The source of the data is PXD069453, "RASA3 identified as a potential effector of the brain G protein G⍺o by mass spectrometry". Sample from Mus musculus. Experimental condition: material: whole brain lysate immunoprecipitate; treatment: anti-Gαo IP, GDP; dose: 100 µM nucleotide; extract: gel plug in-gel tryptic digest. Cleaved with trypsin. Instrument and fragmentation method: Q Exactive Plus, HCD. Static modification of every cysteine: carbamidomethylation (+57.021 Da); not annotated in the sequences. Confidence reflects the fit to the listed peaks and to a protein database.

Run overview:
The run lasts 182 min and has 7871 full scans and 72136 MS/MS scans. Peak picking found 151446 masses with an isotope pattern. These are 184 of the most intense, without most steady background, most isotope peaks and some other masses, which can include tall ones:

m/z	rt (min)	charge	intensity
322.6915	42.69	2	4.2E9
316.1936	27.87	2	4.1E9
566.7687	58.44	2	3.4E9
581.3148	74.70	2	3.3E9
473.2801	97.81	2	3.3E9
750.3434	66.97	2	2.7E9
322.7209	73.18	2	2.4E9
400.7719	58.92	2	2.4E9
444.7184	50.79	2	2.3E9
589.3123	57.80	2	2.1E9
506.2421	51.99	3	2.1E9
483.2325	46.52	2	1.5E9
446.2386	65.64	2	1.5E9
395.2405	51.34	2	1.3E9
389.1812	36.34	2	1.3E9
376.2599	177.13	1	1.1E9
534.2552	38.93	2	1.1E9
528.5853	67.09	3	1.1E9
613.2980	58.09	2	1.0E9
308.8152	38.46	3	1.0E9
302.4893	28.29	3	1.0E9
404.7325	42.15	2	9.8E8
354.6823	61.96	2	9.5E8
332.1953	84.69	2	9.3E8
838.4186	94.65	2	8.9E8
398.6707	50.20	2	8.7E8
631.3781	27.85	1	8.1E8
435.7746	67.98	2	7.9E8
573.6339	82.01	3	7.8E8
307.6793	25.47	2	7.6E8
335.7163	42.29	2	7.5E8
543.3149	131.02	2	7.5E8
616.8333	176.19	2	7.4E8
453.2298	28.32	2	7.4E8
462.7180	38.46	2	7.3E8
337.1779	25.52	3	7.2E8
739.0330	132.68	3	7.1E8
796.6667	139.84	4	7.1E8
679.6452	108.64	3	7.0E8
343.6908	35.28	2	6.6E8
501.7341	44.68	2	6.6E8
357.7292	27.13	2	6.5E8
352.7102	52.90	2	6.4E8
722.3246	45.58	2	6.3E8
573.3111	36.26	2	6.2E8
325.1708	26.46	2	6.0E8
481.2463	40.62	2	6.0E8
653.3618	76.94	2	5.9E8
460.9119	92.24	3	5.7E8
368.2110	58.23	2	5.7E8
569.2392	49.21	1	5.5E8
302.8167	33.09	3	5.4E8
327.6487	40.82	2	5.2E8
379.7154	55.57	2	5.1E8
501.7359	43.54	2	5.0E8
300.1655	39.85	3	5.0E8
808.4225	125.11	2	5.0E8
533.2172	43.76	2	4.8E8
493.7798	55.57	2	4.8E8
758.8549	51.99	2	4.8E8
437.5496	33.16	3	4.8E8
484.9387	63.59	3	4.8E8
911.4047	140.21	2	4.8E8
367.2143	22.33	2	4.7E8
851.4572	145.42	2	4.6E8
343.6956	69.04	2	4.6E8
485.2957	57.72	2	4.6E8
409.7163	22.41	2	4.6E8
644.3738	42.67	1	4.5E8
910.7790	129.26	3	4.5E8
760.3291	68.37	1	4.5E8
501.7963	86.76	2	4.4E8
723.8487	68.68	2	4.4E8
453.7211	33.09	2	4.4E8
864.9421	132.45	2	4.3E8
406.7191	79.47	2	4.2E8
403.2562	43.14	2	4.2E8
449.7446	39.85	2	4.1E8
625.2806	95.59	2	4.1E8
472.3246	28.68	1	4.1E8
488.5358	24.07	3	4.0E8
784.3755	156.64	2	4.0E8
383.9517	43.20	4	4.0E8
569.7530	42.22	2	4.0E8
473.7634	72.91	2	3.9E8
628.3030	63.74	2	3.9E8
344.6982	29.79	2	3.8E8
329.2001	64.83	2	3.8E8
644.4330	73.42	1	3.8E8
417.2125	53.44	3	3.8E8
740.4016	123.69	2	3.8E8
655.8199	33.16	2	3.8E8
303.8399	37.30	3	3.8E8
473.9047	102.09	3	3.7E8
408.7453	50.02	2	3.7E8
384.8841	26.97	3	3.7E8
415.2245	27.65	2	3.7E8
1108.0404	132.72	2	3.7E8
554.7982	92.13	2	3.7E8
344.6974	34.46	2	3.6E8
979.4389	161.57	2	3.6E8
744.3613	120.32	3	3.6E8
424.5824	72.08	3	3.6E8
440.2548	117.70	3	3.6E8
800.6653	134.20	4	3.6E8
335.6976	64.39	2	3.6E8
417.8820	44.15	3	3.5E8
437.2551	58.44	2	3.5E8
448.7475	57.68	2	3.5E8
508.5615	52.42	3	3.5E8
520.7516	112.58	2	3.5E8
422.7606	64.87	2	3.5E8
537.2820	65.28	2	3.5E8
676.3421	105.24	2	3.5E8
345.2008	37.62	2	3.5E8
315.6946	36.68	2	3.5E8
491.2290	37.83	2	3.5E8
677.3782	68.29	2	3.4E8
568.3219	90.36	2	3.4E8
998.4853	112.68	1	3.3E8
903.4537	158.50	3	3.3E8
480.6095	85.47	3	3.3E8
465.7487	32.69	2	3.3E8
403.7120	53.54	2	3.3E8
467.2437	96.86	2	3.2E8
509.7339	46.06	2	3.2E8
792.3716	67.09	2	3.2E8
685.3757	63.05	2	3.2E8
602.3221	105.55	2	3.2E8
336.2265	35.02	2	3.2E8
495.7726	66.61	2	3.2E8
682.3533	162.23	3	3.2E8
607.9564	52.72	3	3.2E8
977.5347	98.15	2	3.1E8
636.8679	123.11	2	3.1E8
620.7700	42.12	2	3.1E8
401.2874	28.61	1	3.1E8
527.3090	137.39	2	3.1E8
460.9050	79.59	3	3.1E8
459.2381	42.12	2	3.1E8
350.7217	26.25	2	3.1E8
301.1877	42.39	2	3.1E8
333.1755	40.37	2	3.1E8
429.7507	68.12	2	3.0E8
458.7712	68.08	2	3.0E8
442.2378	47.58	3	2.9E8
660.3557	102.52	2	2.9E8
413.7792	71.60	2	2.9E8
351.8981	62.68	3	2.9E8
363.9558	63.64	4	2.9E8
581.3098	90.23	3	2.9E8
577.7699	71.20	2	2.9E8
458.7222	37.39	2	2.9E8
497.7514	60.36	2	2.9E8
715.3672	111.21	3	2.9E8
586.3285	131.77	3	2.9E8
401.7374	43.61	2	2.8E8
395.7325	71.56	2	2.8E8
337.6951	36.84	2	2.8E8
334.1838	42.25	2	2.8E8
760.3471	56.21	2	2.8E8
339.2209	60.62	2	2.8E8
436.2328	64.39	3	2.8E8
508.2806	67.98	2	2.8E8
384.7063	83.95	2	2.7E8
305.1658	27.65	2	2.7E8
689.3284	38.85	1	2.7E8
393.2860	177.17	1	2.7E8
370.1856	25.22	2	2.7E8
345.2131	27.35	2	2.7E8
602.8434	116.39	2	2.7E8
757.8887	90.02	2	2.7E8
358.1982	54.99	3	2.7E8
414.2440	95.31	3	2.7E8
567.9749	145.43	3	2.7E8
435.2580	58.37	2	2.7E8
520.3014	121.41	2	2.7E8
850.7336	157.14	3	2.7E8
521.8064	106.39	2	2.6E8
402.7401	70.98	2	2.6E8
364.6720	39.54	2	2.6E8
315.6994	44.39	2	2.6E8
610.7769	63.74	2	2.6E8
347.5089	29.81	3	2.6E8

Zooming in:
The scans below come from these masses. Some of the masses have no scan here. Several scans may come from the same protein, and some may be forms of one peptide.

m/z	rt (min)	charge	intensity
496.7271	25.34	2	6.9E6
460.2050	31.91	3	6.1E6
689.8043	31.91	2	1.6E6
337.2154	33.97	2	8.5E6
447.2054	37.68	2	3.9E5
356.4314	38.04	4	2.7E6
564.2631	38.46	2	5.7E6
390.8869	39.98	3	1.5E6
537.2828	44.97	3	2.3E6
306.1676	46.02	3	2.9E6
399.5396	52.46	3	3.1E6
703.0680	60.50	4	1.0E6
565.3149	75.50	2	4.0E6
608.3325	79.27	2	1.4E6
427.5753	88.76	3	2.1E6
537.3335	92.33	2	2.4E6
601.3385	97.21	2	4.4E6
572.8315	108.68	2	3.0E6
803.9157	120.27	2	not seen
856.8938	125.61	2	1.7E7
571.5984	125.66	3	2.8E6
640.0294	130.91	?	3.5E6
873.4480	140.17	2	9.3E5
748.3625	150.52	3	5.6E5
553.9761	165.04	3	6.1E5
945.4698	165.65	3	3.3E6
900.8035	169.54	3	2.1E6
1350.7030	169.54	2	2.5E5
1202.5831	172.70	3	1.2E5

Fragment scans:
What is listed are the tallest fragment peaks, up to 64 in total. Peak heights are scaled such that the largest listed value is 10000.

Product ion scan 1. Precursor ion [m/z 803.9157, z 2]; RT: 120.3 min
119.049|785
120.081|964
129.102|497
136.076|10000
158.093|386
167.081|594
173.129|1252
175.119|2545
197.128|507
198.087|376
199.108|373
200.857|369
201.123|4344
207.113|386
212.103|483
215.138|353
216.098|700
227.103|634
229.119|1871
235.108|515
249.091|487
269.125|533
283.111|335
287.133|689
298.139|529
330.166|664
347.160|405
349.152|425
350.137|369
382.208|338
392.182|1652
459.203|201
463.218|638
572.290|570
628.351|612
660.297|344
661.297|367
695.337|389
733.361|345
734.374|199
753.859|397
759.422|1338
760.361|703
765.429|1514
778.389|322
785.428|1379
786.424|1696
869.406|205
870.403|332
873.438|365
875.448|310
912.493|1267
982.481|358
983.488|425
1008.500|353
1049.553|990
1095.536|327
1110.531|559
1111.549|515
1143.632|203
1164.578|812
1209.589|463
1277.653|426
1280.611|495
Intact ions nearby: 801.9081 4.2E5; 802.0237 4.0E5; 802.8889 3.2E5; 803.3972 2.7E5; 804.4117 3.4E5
Assigned peaks:
120.081	Imm-F
136.076	Imm-Y
158.093	y1-NH3+
173.129	a2+
175.119	y1+
201.123	b2+
207.113	int. FS-CO
229.119	int. LD
235.108	int. FS
330.166	b3+
695.337	b6+
765.429	y6+
912.493	y7+
1049.553	y8+
1164.578	y9+
1277.653	y10+
Best match: SLELDHFSYVQLR
Estimated probability: 0.99
Protein: Calmin (Clmn, Q8C5W0)

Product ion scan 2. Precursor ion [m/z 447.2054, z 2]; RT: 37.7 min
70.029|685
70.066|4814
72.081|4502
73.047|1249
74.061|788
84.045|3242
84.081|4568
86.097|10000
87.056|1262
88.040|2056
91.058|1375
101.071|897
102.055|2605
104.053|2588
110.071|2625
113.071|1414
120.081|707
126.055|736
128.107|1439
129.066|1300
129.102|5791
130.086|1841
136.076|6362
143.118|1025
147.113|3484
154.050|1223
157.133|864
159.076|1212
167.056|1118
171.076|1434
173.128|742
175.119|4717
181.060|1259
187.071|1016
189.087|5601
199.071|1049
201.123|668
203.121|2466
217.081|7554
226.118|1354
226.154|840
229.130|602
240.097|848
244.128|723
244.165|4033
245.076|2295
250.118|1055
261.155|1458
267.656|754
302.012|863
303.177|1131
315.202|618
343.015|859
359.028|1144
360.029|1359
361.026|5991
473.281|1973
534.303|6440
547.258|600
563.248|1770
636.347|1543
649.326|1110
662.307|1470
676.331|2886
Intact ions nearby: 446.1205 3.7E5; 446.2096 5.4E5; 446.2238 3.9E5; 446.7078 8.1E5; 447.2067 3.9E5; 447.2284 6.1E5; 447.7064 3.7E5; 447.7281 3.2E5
Assigned peaks:
70.066	Imm-P
72.081	Imm-V
84.045	Imm-E-H2O
88.040	a1+
102.055	Imm-E
136.076	Imm-Y
175.119	y1+
217.081	a2+
245.076	b2+
267.656	y4++
534.303	y4+
649.326	y5+
Best match: DEDPYVR
Estimated probability: 0.80
Protein: AP-2 complex subunit beta (Ap2b1, Q9DBG3) (or a close relative), if the peptide is right

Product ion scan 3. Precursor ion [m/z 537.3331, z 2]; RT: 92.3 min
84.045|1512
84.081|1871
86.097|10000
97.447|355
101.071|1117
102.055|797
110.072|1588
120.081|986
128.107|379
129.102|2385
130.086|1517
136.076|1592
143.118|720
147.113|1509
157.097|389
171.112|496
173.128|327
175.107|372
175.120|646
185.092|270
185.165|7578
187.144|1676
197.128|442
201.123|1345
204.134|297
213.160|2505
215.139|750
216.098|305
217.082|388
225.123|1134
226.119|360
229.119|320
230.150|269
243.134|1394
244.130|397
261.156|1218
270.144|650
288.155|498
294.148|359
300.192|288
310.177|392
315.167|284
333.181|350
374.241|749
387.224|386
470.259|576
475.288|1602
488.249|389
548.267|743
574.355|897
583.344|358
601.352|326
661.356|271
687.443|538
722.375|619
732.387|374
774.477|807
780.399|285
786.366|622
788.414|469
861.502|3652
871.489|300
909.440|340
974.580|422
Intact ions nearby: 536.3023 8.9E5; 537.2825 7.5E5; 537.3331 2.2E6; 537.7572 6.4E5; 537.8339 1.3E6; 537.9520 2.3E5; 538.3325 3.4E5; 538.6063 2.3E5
Assigned peaks:
84.081	Imm-K-NH3
86.097	Imm-L/I
129.102	y1-H2O+
130.086	y1-NH3+
147.113	y1+
173.128	int. LS-CO
185.165	a2+
187.144	int. TL-CO
197.128	int. TL-H2O
201.123	int. LS
213.160	b2+
215.139	int. TL
244.130	y2-NH3+
261.156	y2+
270.144	int. LSS-H2O
288.155	int. LSS
300.192	b3+
374.241	y3+
387.224	b4+
475.288	y4+
574.355	y5+
687.443	y6+
774.477	y7+
861.502	y8+
974.580	y9+
Best match: VLSSLVTLNK
Estimated probability: 0.99
Protein: Rho guanine nucleotide exchange factor 7 (Arhgef7, Q9ES28)

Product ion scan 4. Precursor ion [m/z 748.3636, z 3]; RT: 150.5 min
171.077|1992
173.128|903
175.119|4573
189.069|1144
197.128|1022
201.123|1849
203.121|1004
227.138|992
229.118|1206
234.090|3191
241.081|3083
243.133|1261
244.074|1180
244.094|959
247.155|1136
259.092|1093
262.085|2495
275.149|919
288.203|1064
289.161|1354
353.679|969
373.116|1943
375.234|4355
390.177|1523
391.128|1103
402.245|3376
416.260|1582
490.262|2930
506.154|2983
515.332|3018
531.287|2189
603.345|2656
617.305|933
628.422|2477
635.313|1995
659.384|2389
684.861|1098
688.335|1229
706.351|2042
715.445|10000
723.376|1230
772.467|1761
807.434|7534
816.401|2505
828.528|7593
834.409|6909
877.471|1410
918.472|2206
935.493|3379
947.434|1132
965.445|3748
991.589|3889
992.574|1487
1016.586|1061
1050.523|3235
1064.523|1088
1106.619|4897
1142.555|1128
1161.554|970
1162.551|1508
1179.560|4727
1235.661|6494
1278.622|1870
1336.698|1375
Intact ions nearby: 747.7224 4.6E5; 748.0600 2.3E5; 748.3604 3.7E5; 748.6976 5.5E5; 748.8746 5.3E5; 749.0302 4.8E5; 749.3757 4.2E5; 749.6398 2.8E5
Assigned peaks:
173.128	int. SL-CO
175.119	y1+
201.123	int. SL
229.118	int. DI
244.094	int. DQ
275.149	b2-H2O+
288.203	y2+
353.679	b6++
375.234	y3+
390.177	b3-H2O+
490.262	y4+
603.345	y5+
617.305	b5-H2O+
635.313	b5+
688.335	b6-H2O+
706.351	b6+
807.434	y7+
816.401	b7-H2O+
834.409	b7+
918.472	y8-NH3+
935.493	y8+
947.434	b8-H2O+
965.445	b8+
1050.523	y9+
1064.523	b9+
1161.554	y10-H2O+
1179.560	y10+
1278.622	y11+
Best match: [+42.0106]-LHDINAQMVEDQGFLDSLR
Estimated probability: 0.85
Protein: AP-2 complex subunit beta (Ap2b1, Q9DBG3)

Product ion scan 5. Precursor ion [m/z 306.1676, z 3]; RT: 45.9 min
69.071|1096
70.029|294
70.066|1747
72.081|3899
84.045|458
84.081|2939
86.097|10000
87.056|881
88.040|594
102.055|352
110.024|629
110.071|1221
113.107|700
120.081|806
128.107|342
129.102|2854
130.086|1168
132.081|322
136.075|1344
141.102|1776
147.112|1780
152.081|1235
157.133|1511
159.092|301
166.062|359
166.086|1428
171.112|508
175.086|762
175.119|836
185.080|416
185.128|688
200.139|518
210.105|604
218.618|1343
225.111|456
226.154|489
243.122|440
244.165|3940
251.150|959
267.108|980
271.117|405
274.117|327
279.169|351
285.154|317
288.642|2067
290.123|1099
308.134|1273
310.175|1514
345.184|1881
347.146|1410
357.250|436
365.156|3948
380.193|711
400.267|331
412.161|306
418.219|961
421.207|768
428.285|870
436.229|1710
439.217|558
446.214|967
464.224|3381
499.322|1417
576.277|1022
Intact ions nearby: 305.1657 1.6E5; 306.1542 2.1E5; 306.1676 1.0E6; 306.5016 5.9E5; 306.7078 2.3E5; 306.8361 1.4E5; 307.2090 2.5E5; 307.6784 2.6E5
Assigned peaks:
84.045	Imm-E-H2O
84.081	Imm-K-NH3
86.097	Imm-L/I
87.056	a1+
102.055	Imm-E
110.071	Imm-H
129.102	y1-H2O+
130.086	y1-NH3+
136.075	Imm-Y
147.112	y1+
200.139	a2+
288.642	y4++
310.175	y2+
345.184	y5++
380.193	int. LHE
421.207	y3-H2O+
439.217	y3+
576.277	y4+
Best match: NLLHEYK
Estimated probability: 0.99
Protein: Calmin (Clmn, Q8C5W0)

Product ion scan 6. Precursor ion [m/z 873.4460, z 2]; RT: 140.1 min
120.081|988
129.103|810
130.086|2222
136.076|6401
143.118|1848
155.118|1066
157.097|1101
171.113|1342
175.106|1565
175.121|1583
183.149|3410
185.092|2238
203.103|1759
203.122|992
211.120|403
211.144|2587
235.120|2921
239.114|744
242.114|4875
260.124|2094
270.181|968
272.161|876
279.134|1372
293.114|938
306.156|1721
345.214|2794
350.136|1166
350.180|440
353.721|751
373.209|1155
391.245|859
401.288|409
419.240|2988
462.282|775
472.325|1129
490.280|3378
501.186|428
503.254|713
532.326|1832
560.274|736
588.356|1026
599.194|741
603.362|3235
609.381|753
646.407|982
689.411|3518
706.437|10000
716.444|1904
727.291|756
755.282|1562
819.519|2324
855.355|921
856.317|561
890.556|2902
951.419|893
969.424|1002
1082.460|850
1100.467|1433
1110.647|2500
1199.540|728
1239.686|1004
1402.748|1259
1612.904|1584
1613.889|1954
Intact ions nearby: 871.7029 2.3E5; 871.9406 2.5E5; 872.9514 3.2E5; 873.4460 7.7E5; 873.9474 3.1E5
Assigned peaks: no ion series assigned
Best match: unassigned

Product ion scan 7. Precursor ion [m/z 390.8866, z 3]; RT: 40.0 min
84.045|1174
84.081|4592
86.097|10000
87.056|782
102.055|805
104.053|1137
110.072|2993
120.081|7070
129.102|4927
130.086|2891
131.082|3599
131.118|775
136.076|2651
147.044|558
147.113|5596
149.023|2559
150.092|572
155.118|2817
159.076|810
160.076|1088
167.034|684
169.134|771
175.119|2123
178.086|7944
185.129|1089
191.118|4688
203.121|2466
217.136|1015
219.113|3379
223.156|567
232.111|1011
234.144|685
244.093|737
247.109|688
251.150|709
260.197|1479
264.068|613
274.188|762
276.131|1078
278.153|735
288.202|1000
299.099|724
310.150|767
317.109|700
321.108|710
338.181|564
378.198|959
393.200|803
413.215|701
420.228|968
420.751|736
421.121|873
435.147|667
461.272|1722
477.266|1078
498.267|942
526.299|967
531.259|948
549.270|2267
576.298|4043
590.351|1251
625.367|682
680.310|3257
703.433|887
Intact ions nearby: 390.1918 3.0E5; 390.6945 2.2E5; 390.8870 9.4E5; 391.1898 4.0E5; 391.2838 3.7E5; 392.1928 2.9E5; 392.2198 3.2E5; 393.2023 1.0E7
Assigned peaks:
84.081	Imm-K-NH3
86.097	Imm-L/I
110.072	Imm-H
129.102	y1-H2O+
130.086	y1-NH3+
131.082	a2+
147.113	y1+
159.076	b2+
234.144	y2+
310.150	int. TAH
378.198	y4+
420.751	y8++
477.266	y5+
590.351	y6+
703.433	y7+
Best match: SATAHIIVGSSK
Estimated probability: 0.99
Protein: Phosphatidylinositol-3-phosphate phosphatase MTMR7 (Mtmr7, Q9Z2C9)

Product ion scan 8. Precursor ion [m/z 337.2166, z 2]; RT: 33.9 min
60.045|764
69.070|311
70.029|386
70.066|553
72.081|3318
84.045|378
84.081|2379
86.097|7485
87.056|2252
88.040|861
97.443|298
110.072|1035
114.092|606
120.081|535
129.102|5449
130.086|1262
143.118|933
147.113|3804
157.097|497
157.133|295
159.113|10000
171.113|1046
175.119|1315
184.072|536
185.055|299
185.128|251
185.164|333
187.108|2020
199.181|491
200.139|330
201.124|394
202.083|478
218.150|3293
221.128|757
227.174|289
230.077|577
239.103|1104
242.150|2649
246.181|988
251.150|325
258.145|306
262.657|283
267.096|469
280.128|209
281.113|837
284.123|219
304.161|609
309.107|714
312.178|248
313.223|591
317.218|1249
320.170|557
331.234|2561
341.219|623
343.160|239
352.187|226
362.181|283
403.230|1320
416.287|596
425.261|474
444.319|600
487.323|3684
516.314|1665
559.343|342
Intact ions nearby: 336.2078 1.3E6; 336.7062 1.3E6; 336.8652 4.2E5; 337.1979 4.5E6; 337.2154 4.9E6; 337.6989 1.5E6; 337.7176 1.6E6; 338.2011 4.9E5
Assigned peaks:
60.045	a1+
72.081	Imm-V
84.081	Imm-K-NH3
129.102	y1-H2O+
130.086	y1-NH3+
147.113	y1+
159.113	a2+
187.108	b2+
242.150	int. AVA
246.181	y2+
258.145	b3+
317.218	y3+
341.219	int. VAVA
416.287	y4+
487.323	y5+
Best match: SVAVAVK
Estimated probability: 0.98
Protein: Calmin (Clmn, Q8C5W0)

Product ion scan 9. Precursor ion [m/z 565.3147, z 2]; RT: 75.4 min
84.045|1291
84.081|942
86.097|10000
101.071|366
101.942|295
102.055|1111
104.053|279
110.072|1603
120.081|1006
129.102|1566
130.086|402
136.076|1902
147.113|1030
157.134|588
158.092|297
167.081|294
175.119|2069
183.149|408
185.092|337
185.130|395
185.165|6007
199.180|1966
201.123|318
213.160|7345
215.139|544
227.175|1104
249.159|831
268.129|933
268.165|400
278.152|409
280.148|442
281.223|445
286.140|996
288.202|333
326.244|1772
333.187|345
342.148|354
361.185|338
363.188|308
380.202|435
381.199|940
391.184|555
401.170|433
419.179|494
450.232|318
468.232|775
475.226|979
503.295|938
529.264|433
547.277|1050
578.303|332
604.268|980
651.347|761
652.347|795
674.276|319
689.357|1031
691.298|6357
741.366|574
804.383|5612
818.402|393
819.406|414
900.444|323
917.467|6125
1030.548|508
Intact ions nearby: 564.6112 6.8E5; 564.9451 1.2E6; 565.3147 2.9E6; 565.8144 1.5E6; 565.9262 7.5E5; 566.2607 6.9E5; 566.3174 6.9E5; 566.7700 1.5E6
Assigned peaks:
84.045	Imm-E-H2O
86.097	Imm-L/I
102.055	Imm-E
158.092	y1-NH3+
175.119	y1+
185.165	a2+
199.180	int. LL-CO
201.123	int. LS
213.160	b2+
227.175	int. LL
326.244	b3+
361.185	y3+
450.232	y8-H2O++
475.226	y4+
604.268	y5+
674.276	y6-NH3+
691.298	y6+
804.383	y7+
900.444	y8-NH3+
917.467	y8+
1030.548	y9+
Best match: VLLLSENGER
Estimated probability: 0.99
Protein: Calmin (Clmn, Q8C5W0)

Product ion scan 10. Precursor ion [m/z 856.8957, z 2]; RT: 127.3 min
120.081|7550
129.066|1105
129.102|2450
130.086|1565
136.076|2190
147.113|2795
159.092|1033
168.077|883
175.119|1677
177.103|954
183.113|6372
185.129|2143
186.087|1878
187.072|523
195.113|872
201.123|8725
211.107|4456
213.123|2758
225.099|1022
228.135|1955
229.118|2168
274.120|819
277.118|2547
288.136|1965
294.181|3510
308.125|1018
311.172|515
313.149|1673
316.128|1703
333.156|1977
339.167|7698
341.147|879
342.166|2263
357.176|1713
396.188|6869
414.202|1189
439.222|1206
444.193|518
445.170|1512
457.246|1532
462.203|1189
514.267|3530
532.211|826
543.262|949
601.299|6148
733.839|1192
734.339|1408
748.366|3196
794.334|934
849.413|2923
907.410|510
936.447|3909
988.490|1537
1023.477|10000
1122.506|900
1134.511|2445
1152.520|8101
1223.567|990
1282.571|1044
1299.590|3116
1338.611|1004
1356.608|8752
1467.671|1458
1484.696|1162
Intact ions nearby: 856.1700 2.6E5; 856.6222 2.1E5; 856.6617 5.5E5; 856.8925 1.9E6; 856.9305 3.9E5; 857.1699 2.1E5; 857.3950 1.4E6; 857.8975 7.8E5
Assigned peaks:
120.081	Imm-F
129.102	y1-H2O+
130.086	y1-NH3+
136.076	Imm-Y
147.113	y1+
186.087	int. QG
201.123	a2+
211.107	b2-H2O+
228.135	int. VQ
229.118	b2+
277.118	int. FE
294.181	y2+
308.125	int. SGY
333.156	int. QGF
339.167	b3-H2O+
357.176	b3+
396.188	b4-H2O+
414.202	b4+
457.246	y3+
514.267	y4+
543.262	b5-H2O+
601.299	y5+
733.839	y13-H2O++
734.339	y13-H2O++ M+1
748.366	y6+
849.413	y7+
936.447	y8+
1023.477	y9+
1134.511	y10-H2O+
1152.520	y10+
1282.571	y11-NH3+
1299.590	y11+
1338.611	y12-H2O+
1356.608	y12+
Best match: EVQGFESSTFSGYFK
Estimated probability: 0.99
Protein: Gelsolin (Gsn, P13020)

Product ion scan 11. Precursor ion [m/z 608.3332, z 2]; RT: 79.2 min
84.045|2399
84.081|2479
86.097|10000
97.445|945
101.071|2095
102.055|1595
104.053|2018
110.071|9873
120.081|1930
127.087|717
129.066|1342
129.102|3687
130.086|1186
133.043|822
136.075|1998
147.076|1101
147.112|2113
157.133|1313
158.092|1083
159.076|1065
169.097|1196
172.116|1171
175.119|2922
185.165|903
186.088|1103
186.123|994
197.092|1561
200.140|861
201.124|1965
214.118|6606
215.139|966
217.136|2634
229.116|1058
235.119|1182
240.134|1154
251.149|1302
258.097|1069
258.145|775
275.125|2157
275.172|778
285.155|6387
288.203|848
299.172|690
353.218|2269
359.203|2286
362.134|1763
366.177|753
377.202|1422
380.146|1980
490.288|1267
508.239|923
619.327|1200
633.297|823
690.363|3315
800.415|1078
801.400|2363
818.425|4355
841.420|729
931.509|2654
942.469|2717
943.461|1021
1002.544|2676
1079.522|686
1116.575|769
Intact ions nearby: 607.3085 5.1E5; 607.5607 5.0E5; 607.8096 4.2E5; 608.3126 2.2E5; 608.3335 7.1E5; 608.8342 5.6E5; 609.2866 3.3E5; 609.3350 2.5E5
Assigned peaks:
84.045	Imm-E-H2O
84.081	Imm-K-NH3
86.097	Imm-L/I
101.071	Imm-Q
102.055	Imm-E
129.102	y1-H2O+
130.086	y1-NH3+
147.112	y1+
186.123	a2+
197.092	b2-NH3+
214.118	b2+
258.145	y2-H2O+
285.155	b3+
299.172	int. NAL
377.202	y3+
490.288	y4+
619.327	y5+
690.363	y6+
800.415	y7-H2O+
801.400	y7-NH3+
818.425	y7+
931.509	y8+
1002.544	y9+
Best match: VNALQAELTEK
Estimated probability: 0.99
Protein: ERC protein 2 (Erc2, Q6PH08)

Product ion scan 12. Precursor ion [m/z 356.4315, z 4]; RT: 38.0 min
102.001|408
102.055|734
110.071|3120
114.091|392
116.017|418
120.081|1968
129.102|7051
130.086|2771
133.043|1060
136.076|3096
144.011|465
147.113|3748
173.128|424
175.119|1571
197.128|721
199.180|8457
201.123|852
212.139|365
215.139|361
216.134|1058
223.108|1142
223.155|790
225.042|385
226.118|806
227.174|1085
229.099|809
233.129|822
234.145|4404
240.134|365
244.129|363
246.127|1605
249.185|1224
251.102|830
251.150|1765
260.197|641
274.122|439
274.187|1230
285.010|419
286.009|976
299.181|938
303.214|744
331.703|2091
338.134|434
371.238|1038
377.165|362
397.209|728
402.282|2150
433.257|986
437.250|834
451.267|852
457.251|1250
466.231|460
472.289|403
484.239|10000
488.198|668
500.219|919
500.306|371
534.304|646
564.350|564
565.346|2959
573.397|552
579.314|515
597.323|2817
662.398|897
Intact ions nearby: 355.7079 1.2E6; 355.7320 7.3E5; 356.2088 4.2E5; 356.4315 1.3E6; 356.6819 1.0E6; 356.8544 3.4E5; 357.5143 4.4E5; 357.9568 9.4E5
Assigned peaks:
102.055	Imm-E
129.102	y1-H2O+
130.086	y1-NH3+
133.043	a1+
136.076	Imm-Y
147.113	y1+
246.127	a2+
274.122	b2+
303.214	y2+
331.703	y5++
402.282	y3+
488.198	int. KDED
500.219	b4-NH3+
565.346	y4+
662.398	y5+
Best match: CLKDEDPYVRK
Estimated probability: 0.99
Protein: AP-2 complex subunit beta (Ap2b1, Q9DBG3) (or a close relative)

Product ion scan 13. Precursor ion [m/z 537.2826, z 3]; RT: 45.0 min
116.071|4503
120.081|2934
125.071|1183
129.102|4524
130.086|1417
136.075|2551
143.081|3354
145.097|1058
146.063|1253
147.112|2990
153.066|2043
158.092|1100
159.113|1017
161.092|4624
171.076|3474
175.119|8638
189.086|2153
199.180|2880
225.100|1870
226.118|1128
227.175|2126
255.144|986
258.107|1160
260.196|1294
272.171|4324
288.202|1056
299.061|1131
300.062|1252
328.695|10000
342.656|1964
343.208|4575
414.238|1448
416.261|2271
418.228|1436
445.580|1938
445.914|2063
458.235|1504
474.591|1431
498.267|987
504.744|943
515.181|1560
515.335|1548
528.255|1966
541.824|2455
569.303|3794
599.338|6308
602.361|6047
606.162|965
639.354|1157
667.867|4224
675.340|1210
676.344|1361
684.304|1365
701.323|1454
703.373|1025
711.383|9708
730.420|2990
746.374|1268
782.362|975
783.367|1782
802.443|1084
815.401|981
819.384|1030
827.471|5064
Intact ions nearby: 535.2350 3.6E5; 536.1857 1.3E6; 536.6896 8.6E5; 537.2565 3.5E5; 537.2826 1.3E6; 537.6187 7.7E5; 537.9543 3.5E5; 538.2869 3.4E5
Assigned peaks:
158.092	y1-NH3+
161.092	a2+
171.076	b2-H2O+
175.119	y1+
189.086	b2+
225.100	int. SH
226.118	int. PQ
258.107	b3-H2O+
288.202	y2+
342.656	b6++
414.238	y7++
416.261	y3+
445.580	y11+++
445.914	y11+++ M+1
474.591	y12+++
504.744	b9++
541.824	y9++
599.338	y10++
602.361	y5+
667.867	y11++
684.304	b6+
711.383	y12++
730.420	y6+
783.367	b7+
827.471	y7+
Best match: STSHDRVPQSVQIR
Estimated probability: 0.99
Protein: Rho GTPase-activating protein 21 (Arhgap21, Q6DFV3)

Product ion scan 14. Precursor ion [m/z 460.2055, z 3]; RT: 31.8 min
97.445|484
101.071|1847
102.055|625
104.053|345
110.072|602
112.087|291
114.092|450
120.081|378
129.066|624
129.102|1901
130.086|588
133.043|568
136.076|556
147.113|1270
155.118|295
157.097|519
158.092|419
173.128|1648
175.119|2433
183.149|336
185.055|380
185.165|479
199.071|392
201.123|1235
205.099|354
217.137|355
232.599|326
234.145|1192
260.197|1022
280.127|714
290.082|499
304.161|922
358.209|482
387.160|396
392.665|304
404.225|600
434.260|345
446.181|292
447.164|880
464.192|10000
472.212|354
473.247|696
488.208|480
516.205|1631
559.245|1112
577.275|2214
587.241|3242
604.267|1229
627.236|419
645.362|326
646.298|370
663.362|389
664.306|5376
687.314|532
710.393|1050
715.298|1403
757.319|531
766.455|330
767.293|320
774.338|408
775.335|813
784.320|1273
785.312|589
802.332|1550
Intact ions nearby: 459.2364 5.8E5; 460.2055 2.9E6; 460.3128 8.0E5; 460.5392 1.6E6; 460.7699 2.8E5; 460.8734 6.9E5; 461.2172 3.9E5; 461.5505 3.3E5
Assigned peaks:
101.071	Imm-Q
102.055	Imm-E
112.087	Imm-R-NH3
133.043	Imm-C(cam)
158.092	y1-NH3+
173.128	int. SI-CO
175.119	y1+
201.123	int. SI
232.599	y3++
290.082	int. CE
304.161	y2+
387.160	b3+
392.665	b7-H2O++
446.181	y3-H2O+
447.164	y3-NH3+
464.192	y3+
472.212	int. DREA
488.208	y8-NH3++
516.205	b4+
559.245	a5+
577.275	y4+
587.241	b5+
646.298	y5-H2O+
664.306	y5+
715.298	b6+
774.338	a7+
775.335	y6-NH3+
784.320	b7-H2O+
785.312	b7-NH3+
802.332	b7+
Best match: DDREAQSICER
Estimated probability: 0.99
Protein: AP-2 complex subunit beta (Ap2b1, Q9DBG3) (or a close relative)

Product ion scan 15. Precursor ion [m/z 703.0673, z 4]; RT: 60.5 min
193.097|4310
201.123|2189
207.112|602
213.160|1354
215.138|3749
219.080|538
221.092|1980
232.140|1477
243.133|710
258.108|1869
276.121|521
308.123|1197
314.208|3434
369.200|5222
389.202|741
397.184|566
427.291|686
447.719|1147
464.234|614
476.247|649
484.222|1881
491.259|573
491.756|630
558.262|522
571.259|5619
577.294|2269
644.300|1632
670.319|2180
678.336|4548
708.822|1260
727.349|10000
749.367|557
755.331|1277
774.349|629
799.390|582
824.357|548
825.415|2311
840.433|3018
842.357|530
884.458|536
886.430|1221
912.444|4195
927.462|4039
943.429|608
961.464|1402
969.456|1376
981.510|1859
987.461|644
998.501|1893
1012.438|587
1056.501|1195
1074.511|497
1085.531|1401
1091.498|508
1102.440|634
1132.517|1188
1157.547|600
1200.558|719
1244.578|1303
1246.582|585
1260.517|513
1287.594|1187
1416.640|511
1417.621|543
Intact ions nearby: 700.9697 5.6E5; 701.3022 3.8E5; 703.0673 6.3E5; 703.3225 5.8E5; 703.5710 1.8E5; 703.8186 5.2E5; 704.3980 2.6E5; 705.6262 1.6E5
Assigned peaks:
201.123	int. SL
215.138	b2+
219.080	int. SM
232.140	y2+
258.108	int. STS-H2O
276.121	int. STS
369.200	y3+
397.184	int. TSAH
464.234	y9++
484.222	y4+
571.259	y5+
644.300	y13++
670.319	y6+
708.822	y14++
727.349	y7+
774.349	y15++
799.390	b8+
840.433	y8+
886.430	b9+
927.462	y9+
969.456	b10-H2O+
987.461	b10+
998.501	y10+
1056.501	b11-H2O+
1074.511	b11+
1085.531	y11+
1157.547	b12-H2O+
1200.558	y12+
1244.578	b13-H2O+
1287.594	y13+
1416.640	y14+
Best match: TITSAHSTSTSTSMESDSASLGVSDHGR
Estimated probability: 0.99
Protein: Brefeldin A-inhibited guanine nucleotide-exchange protein 3 (Arfgef3, Q3UGY8)

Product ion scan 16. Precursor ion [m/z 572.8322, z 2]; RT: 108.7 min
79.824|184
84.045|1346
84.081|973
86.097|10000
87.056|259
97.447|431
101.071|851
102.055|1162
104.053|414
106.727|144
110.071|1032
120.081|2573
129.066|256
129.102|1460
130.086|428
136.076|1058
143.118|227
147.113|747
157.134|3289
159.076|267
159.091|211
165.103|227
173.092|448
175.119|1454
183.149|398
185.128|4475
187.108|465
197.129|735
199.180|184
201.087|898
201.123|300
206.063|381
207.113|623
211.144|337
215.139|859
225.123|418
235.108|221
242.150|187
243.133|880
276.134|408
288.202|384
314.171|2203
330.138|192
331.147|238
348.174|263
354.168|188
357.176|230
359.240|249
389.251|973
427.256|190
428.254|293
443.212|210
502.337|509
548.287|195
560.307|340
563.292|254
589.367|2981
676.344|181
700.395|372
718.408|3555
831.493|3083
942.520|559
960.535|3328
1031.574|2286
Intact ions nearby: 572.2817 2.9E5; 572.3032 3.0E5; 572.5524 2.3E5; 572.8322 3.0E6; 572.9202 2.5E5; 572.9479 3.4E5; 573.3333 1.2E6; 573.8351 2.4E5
Assigned peaks:
84.045	Imm-E-H2O
86.097	Imm-L/I
102.055	Imm-E
157.134	a2+
173.092	int. AE-CO
175.119	y1+
185.128	b2+
197.129	int. LT-H2O
201.087	int. AE
201.123	int. SL
215.139	int. LT
225.123	int. EL-H2O
243.133	int. EL
288.202	y2+
314.171	b3+
389.251	y3+
427.256	b4+
443.212	int. AELE
502.337	y4+
589.367	y5+
700.395	y6-H2O+
718.408	y6+
831.493	y7+
942.520	y8-H2O+
960.535	y8+
1031.574	y9+
Best match: IAELESLTLR
Estimated probability: 0.99
Protein: ERC protein 2 (Erc2, Q6PH08)

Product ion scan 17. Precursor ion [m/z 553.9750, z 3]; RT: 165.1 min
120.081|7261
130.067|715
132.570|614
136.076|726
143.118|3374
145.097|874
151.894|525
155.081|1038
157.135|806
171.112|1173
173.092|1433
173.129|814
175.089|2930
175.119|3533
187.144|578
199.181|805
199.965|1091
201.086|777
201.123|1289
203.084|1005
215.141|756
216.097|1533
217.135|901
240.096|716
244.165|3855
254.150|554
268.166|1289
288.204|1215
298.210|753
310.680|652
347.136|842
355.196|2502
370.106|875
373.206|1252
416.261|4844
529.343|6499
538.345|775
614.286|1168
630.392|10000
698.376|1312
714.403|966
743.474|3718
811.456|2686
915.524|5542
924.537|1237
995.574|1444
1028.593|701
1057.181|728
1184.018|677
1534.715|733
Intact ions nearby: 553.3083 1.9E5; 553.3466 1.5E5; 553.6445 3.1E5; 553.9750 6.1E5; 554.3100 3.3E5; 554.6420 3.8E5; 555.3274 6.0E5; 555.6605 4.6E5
Assigned peaks:
143.118	int. LG-CO
145.097	a2+
155.081	b2-H2O+
171.112	int. LG
173.092	b2+
173.129	int. LS-CO
175.119	y1+
187.144	int. TL-CO
201.123	int. LS
215.141	int. TL
216.097	int. SQ
268.166	b3-H2O+
288.204	y2+
347.136	int. SQM
355.196	b4-H2O+
373.206	b4+
416.261	y3+
529.343	y4+
614.286	b6-H2O+
630.392	y5+
743.474	y6+
915.524	y8+
1028.593	y9+
Best match: ATLSQMLGDLTLQLR
Estimated probability: 0.99
Protein: Brefeldin A-inhibited guanine nucleotide-exchange protein 3 (Arfgef3, Q3UGY8)

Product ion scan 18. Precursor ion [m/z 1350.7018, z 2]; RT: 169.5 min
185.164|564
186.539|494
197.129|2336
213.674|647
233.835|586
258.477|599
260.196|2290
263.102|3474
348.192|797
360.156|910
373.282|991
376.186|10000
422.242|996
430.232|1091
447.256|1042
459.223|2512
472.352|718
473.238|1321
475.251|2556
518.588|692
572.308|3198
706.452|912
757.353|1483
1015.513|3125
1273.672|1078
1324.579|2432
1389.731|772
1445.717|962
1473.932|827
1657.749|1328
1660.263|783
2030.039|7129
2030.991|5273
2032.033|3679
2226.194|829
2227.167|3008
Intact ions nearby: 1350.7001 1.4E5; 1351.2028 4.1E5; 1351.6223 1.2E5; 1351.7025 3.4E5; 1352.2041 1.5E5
Assigned peaks:
197.129	int. VP
260.196	y2+
263.102	b2+
348.192	a3+
373.282	y3+
376.186	b3+
422.242	int. PPNL
447.256	a4+
472.352	y4+
475.251	b4+
572.308	b5+
706.452	y6+
1015.513	y18++
1273.672	y11+
1445.717	y13+
2030.039	y18+
Best match: FDLVPVPPNLYGDFFTGDAYVILK
Estimated probability: 0.90
Protein: Gelsolin (Gsn, P13020)

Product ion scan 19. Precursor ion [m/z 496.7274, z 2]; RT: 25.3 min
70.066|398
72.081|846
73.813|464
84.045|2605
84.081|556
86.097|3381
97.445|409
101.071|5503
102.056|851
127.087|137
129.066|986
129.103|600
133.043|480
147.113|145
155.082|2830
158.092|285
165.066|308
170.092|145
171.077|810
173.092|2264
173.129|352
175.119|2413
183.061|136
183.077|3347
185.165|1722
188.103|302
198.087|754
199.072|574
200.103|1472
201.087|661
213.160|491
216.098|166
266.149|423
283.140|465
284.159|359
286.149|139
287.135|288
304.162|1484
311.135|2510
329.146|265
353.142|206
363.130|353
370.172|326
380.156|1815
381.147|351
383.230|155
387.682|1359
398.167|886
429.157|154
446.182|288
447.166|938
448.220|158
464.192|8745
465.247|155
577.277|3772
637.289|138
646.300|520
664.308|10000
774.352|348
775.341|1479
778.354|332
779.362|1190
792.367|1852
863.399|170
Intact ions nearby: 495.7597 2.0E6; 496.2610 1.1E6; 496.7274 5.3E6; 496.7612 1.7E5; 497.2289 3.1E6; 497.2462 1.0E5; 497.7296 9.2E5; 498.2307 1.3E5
Relative to scan 14, this peptide measures about 386.15 Da lighter. Shared peaks include scan 14's y1+, y2+, y3+, y4+ and y5+. Shifted by that mass: that scan's b5+ to 201.087 (b2+ here), b6+ to 329.146 (b3+ here).
Assigned peaks:
84.045	Imm-E-H2O
86.097	Imm-L/I
101.071	Imm-Q
102.056	a1+
133.043	Imm-C(cam)
158.092	y1-NH3+
173.092	a2+
175.119	y1+
183.077	b2-H2O+
188.103	int. QS-CO
198.087	int. QS-H2O
200.103	int. AQ
201.087	b2+
216.098	int. QS
286.149	y2-H2O+
287.135	y2-NH3+
304.162	y2+
311.135	b3-H2O+
329.146	b3+
387.682	y6-H2O++
398.167	b4-H2O+
446.182	y3-H2O+
447.166	y3-NH3+
464.192	y3+
577.277	y4+
646.300	y5-H2O+
664.308	y5+
774.352	y6-H2O+
775.341	y6-NH3+
792.367	y6+
863.399	y7+
Best match: EAQSICER
Estimated probability: 0.99
Protein: AP-2 complex subunit beta (Ap2b1, Q9DBG3) (or a close relative)

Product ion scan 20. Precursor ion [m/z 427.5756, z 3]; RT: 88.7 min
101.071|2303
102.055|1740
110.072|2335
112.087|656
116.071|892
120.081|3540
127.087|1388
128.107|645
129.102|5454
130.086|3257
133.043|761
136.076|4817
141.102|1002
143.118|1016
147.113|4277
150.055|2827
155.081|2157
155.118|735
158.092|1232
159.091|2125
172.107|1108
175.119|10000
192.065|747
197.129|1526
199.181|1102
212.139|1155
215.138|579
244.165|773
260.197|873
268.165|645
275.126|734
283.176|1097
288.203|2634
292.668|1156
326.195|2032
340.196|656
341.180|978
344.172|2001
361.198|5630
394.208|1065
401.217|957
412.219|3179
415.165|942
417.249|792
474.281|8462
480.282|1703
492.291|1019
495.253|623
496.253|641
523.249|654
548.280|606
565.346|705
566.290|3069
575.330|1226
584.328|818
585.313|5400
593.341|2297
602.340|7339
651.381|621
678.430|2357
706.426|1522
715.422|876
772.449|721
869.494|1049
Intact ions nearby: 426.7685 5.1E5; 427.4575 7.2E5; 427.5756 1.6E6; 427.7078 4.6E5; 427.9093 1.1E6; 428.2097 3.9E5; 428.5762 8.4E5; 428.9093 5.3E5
Assigned peaks:
101.071	Imm-Q
102.055	Imm-E
112.087	Imm-R-NH3
127.087	a2+
155.081	b2+
158.092	y1-NH3+
159.091	Imm-W
175.119	y1+
268.165	int. PGL
283.176	b3+
344.172	y2-NH3+
361.198	y2+
394.208	b4-H2O+
412.219	b4+
474.281	y3+
548.280	b6-H2O+
566.290	b6+
584.328	y4-H2O+
585.313	y4-NH3+
602.340	y4+
715.422	y5+
772.449	y6+
869.494	y7+
Best match: [+26.0157]-AGKEPGLQIWR
Estimated probability: 0.85
Protein: Gelsolin (Gsn, P13020)

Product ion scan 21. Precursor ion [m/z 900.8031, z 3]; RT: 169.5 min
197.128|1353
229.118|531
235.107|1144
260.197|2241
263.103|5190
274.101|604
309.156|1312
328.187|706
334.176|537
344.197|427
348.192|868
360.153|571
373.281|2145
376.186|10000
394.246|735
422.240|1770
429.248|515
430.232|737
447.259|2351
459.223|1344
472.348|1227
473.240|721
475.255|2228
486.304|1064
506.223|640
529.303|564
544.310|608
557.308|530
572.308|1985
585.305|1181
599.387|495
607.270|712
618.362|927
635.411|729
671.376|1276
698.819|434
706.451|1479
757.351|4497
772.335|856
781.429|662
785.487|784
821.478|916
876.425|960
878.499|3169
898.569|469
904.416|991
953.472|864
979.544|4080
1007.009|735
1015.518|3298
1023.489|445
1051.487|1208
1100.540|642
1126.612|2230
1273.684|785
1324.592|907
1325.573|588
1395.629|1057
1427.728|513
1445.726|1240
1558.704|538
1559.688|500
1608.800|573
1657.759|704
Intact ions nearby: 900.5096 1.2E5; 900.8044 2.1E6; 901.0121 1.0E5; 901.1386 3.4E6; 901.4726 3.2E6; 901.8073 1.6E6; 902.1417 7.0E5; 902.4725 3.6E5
The same neutral mass as scan 18, at another charge and at about the same time. Shared peaks include scan 18's b5+, y2+, y3+, y4+, y6+, y11+, y13+ and y18++.
Assigned peaks:
197.128	int. VP
229.118	int. DL
235.107	a2+
260.197	y2+
263.103	b2+
309.156	int. PPN
328.187	int. DLV
334.176	int. LYG
348.192	a3+
373.281	y3+
376.186	b3+
422.240	int. PPNL
447.259	a4+
472.348	y4+
475.255	b4+
544.310	a5+
572.308	b5+
585.305	int. PPNLY
618.362	int. PVPPNL
635.411	y5+
671.376	b6+
706.451	y6+
821.478	y7+
878.499	y8+
1007.009	y18-NH3++
1015.518	y18++
1126.612	y10+
1273.684	y11+
1427.728	b13+
1445.726	y13+
1608.800	y14+
Best match: FDLVPVPPNLYGDFFTGDAYVILK
Estimated probability: 0.99
Protein: Gelsolin (Gsn, P13020)

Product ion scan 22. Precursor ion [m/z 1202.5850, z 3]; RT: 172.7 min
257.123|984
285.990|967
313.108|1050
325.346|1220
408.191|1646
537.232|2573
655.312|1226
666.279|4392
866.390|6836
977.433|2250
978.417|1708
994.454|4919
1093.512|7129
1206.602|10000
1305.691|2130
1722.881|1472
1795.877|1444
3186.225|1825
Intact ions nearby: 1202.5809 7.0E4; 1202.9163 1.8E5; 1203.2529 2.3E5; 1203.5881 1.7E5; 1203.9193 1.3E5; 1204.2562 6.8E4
Assigned peaks:
257.123	int. QQ
408.191	y3+
537.232	y4+
666.279	y5+
866.390	y7+
977.433	y8-NH3+
994.454	y8+
1093.512	y9+
1206.602	y10+
1305.691	y11+
1795.877	y15+
Best match: LSSANTSYLMGNLEEISSFQQVLVQSLEECTK
Estimated probability: 0.90
Protein: Rho guanine nucleotide exchange factor 7 (Arhgef7, Q9ES28)

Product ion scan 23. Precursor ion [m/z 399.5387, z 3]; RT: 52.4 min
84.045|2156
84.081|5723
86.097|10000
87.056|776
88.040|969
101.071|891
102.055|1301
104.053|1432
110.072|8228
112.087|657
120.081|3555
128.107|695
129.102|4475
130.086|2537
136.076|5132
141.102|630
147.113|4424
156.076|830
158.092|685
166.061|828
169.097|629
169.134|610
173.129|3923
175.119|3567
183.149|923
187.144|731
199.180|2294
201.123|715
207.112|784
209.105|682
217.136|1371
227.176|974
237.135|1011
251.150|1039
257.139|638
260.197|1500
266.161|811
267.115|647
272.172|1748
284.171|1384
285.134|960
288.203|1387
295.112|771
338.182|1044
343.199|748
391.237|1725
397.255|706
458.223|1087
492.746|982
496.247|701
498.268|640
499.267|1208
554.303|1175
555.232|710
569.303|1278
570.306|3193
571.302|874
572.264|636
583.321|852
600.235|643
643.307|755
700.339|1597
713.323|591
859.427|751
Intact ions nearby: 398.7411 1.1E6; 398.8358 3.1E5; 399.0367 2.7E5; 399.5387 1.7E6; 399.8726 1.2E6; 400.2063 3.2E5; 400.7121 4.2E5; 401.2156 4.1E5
Assigned peaks:
84.045	Imm-E-H2O
84.081	Imm-K-NH3
86.097	Imm-L/I
88.040	Imm-D
102.055	Imm-E
110.072	Imm-H
120.081	Imm-F
129.102	y1-H2O+
130.086	y1-NH3+
147.113	y1+
173.129	a2+
201.123	b2+
266.161	y2-H2O+
284.171	y2+
338.182	b3+
397.255	y3+
583.321	y5+
859.427	y7+
Best match: TVHFEADLHK
Estimated probability: 0.90
Protein: Calmin (Clmn, Q8C5W0)
Further peaks fit a co-eluting peptide: KDVDNAYMIK [z=3] - y2+ 260.197, b3+ 343.199, y3+ 391.237, b4+ 458.223, y4+ 554.303, b5+ 572.264, b6+ 643.307

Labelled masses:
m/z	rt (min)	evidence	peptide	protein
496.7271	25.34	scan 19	EAQSICER	Ap2b1 (or a close relative)
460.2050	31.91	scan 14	DDREAQSICER	Ap2b1 (or a close relative)
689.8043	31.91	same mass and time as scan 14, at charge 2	DDREAQSICER	Ap2b1 (or a close relative)
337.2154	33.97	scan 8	SVAVAVK	Clmn
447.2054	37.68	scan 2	DEDPYVR (uncertain)	Ap2b1 (or a close relative), if the peptide is right
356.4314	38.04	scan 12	CLKDEDPYVRK	Ap2b1 (or a close relative)
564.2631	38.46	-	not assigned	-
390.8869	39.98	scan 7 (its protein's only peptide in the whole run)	SATAHIIVGSSK	Mtmr7 (rests on one peptide)
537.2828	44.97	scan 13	STSHDRVPQSVQIR	Arhgap21
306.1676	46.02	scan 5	NLLHEYK	Clmn
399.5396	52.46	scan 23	TVHFEADLHK	Clmn
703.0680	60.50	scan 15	TITSAHSTSTSTSMESDSASLGVSDHGR	Arfgef3
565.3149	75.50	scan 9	VLLLSENGER	Clmn
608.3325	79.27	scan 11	VNALQAELTEK	Erc2
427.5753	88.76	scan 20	[+26.0157]-AGKEPGLQIWR	Gsn
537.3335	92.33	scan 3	VLSSLVTLNK	Arhgef7
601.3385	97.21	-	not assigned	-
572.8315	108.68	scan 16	IAELESLTLR	Erc2
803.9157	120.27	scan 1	SLELDHFSYVQLR	Clmn
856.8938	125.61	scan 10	EVQGFESSTFSGYFK	Gsn
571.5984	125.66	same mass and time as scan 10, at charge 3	EVQGFESSTFSGYFK	Gsn
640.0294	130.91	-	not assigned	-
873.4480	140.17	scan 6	not assigned	-
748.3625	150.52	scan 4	[+42.0106]-LHDINAQMVEDQGFLDSLR	Ap2b1
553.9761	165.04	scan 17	ATLSQMLGDLTLQLR	Arfgef3
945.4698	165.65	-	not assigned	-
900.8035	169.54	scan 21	FDLVPVPPNLYGDFFTGDAYVILK	Gsn
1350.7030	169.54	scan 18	FDLVPVPPNLYGDFFTGDAYVILK	Gsn
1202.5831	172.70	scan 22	LSSANTSYLMGNLEEISSFQQVLVQSLEECTK	Arhgef7

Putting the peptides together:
- Scans 1, 5, 8, 9 and 23: 5 peptides of Calmin (Clmn, Q8C5W0). These scans cover residues 79-85, 178-184, 325-334, 425-434 and 938-950 of its 1052 residues.
- Scans 3 and 22: 2 peptides of Rho guanine nucleotide exchange factor 7 (Arhgef7, Q9ES28). These scans cover residues 100-109 and 286-317 of its 862 residues.
- Scans 4, 12, 14 and 19: 4 peptides of AP-2 complex subunit beta (Ap2b1, Q9DBG3). These scans cover residues 129-139, 148-166 and 233-243 of its 937 residues. 3 of the peptides could also come from a close relative. Scan 2 may belong here too.
- Scans 10, 18, 20 and 21: 3 peptides of Gelsolin (Gsn, P13020). These scans cover residues 60-70, 74-97 and 146-160 of its 780 residues.
- Scans 11 and 16: 2 peptides of ERC protein 2 (Erc2, Q6PH08). These scans cover residues 629-639 and 747-756 of its 957 residues.
- Scans 15 and 17: 2 peptides of Brefeldin A-inhibited guanine nucleotide-exchange protein 3 (Arfgef3, Q3UGY8). These scans cover residues 161-175 and 276-303 of its 2170 residues.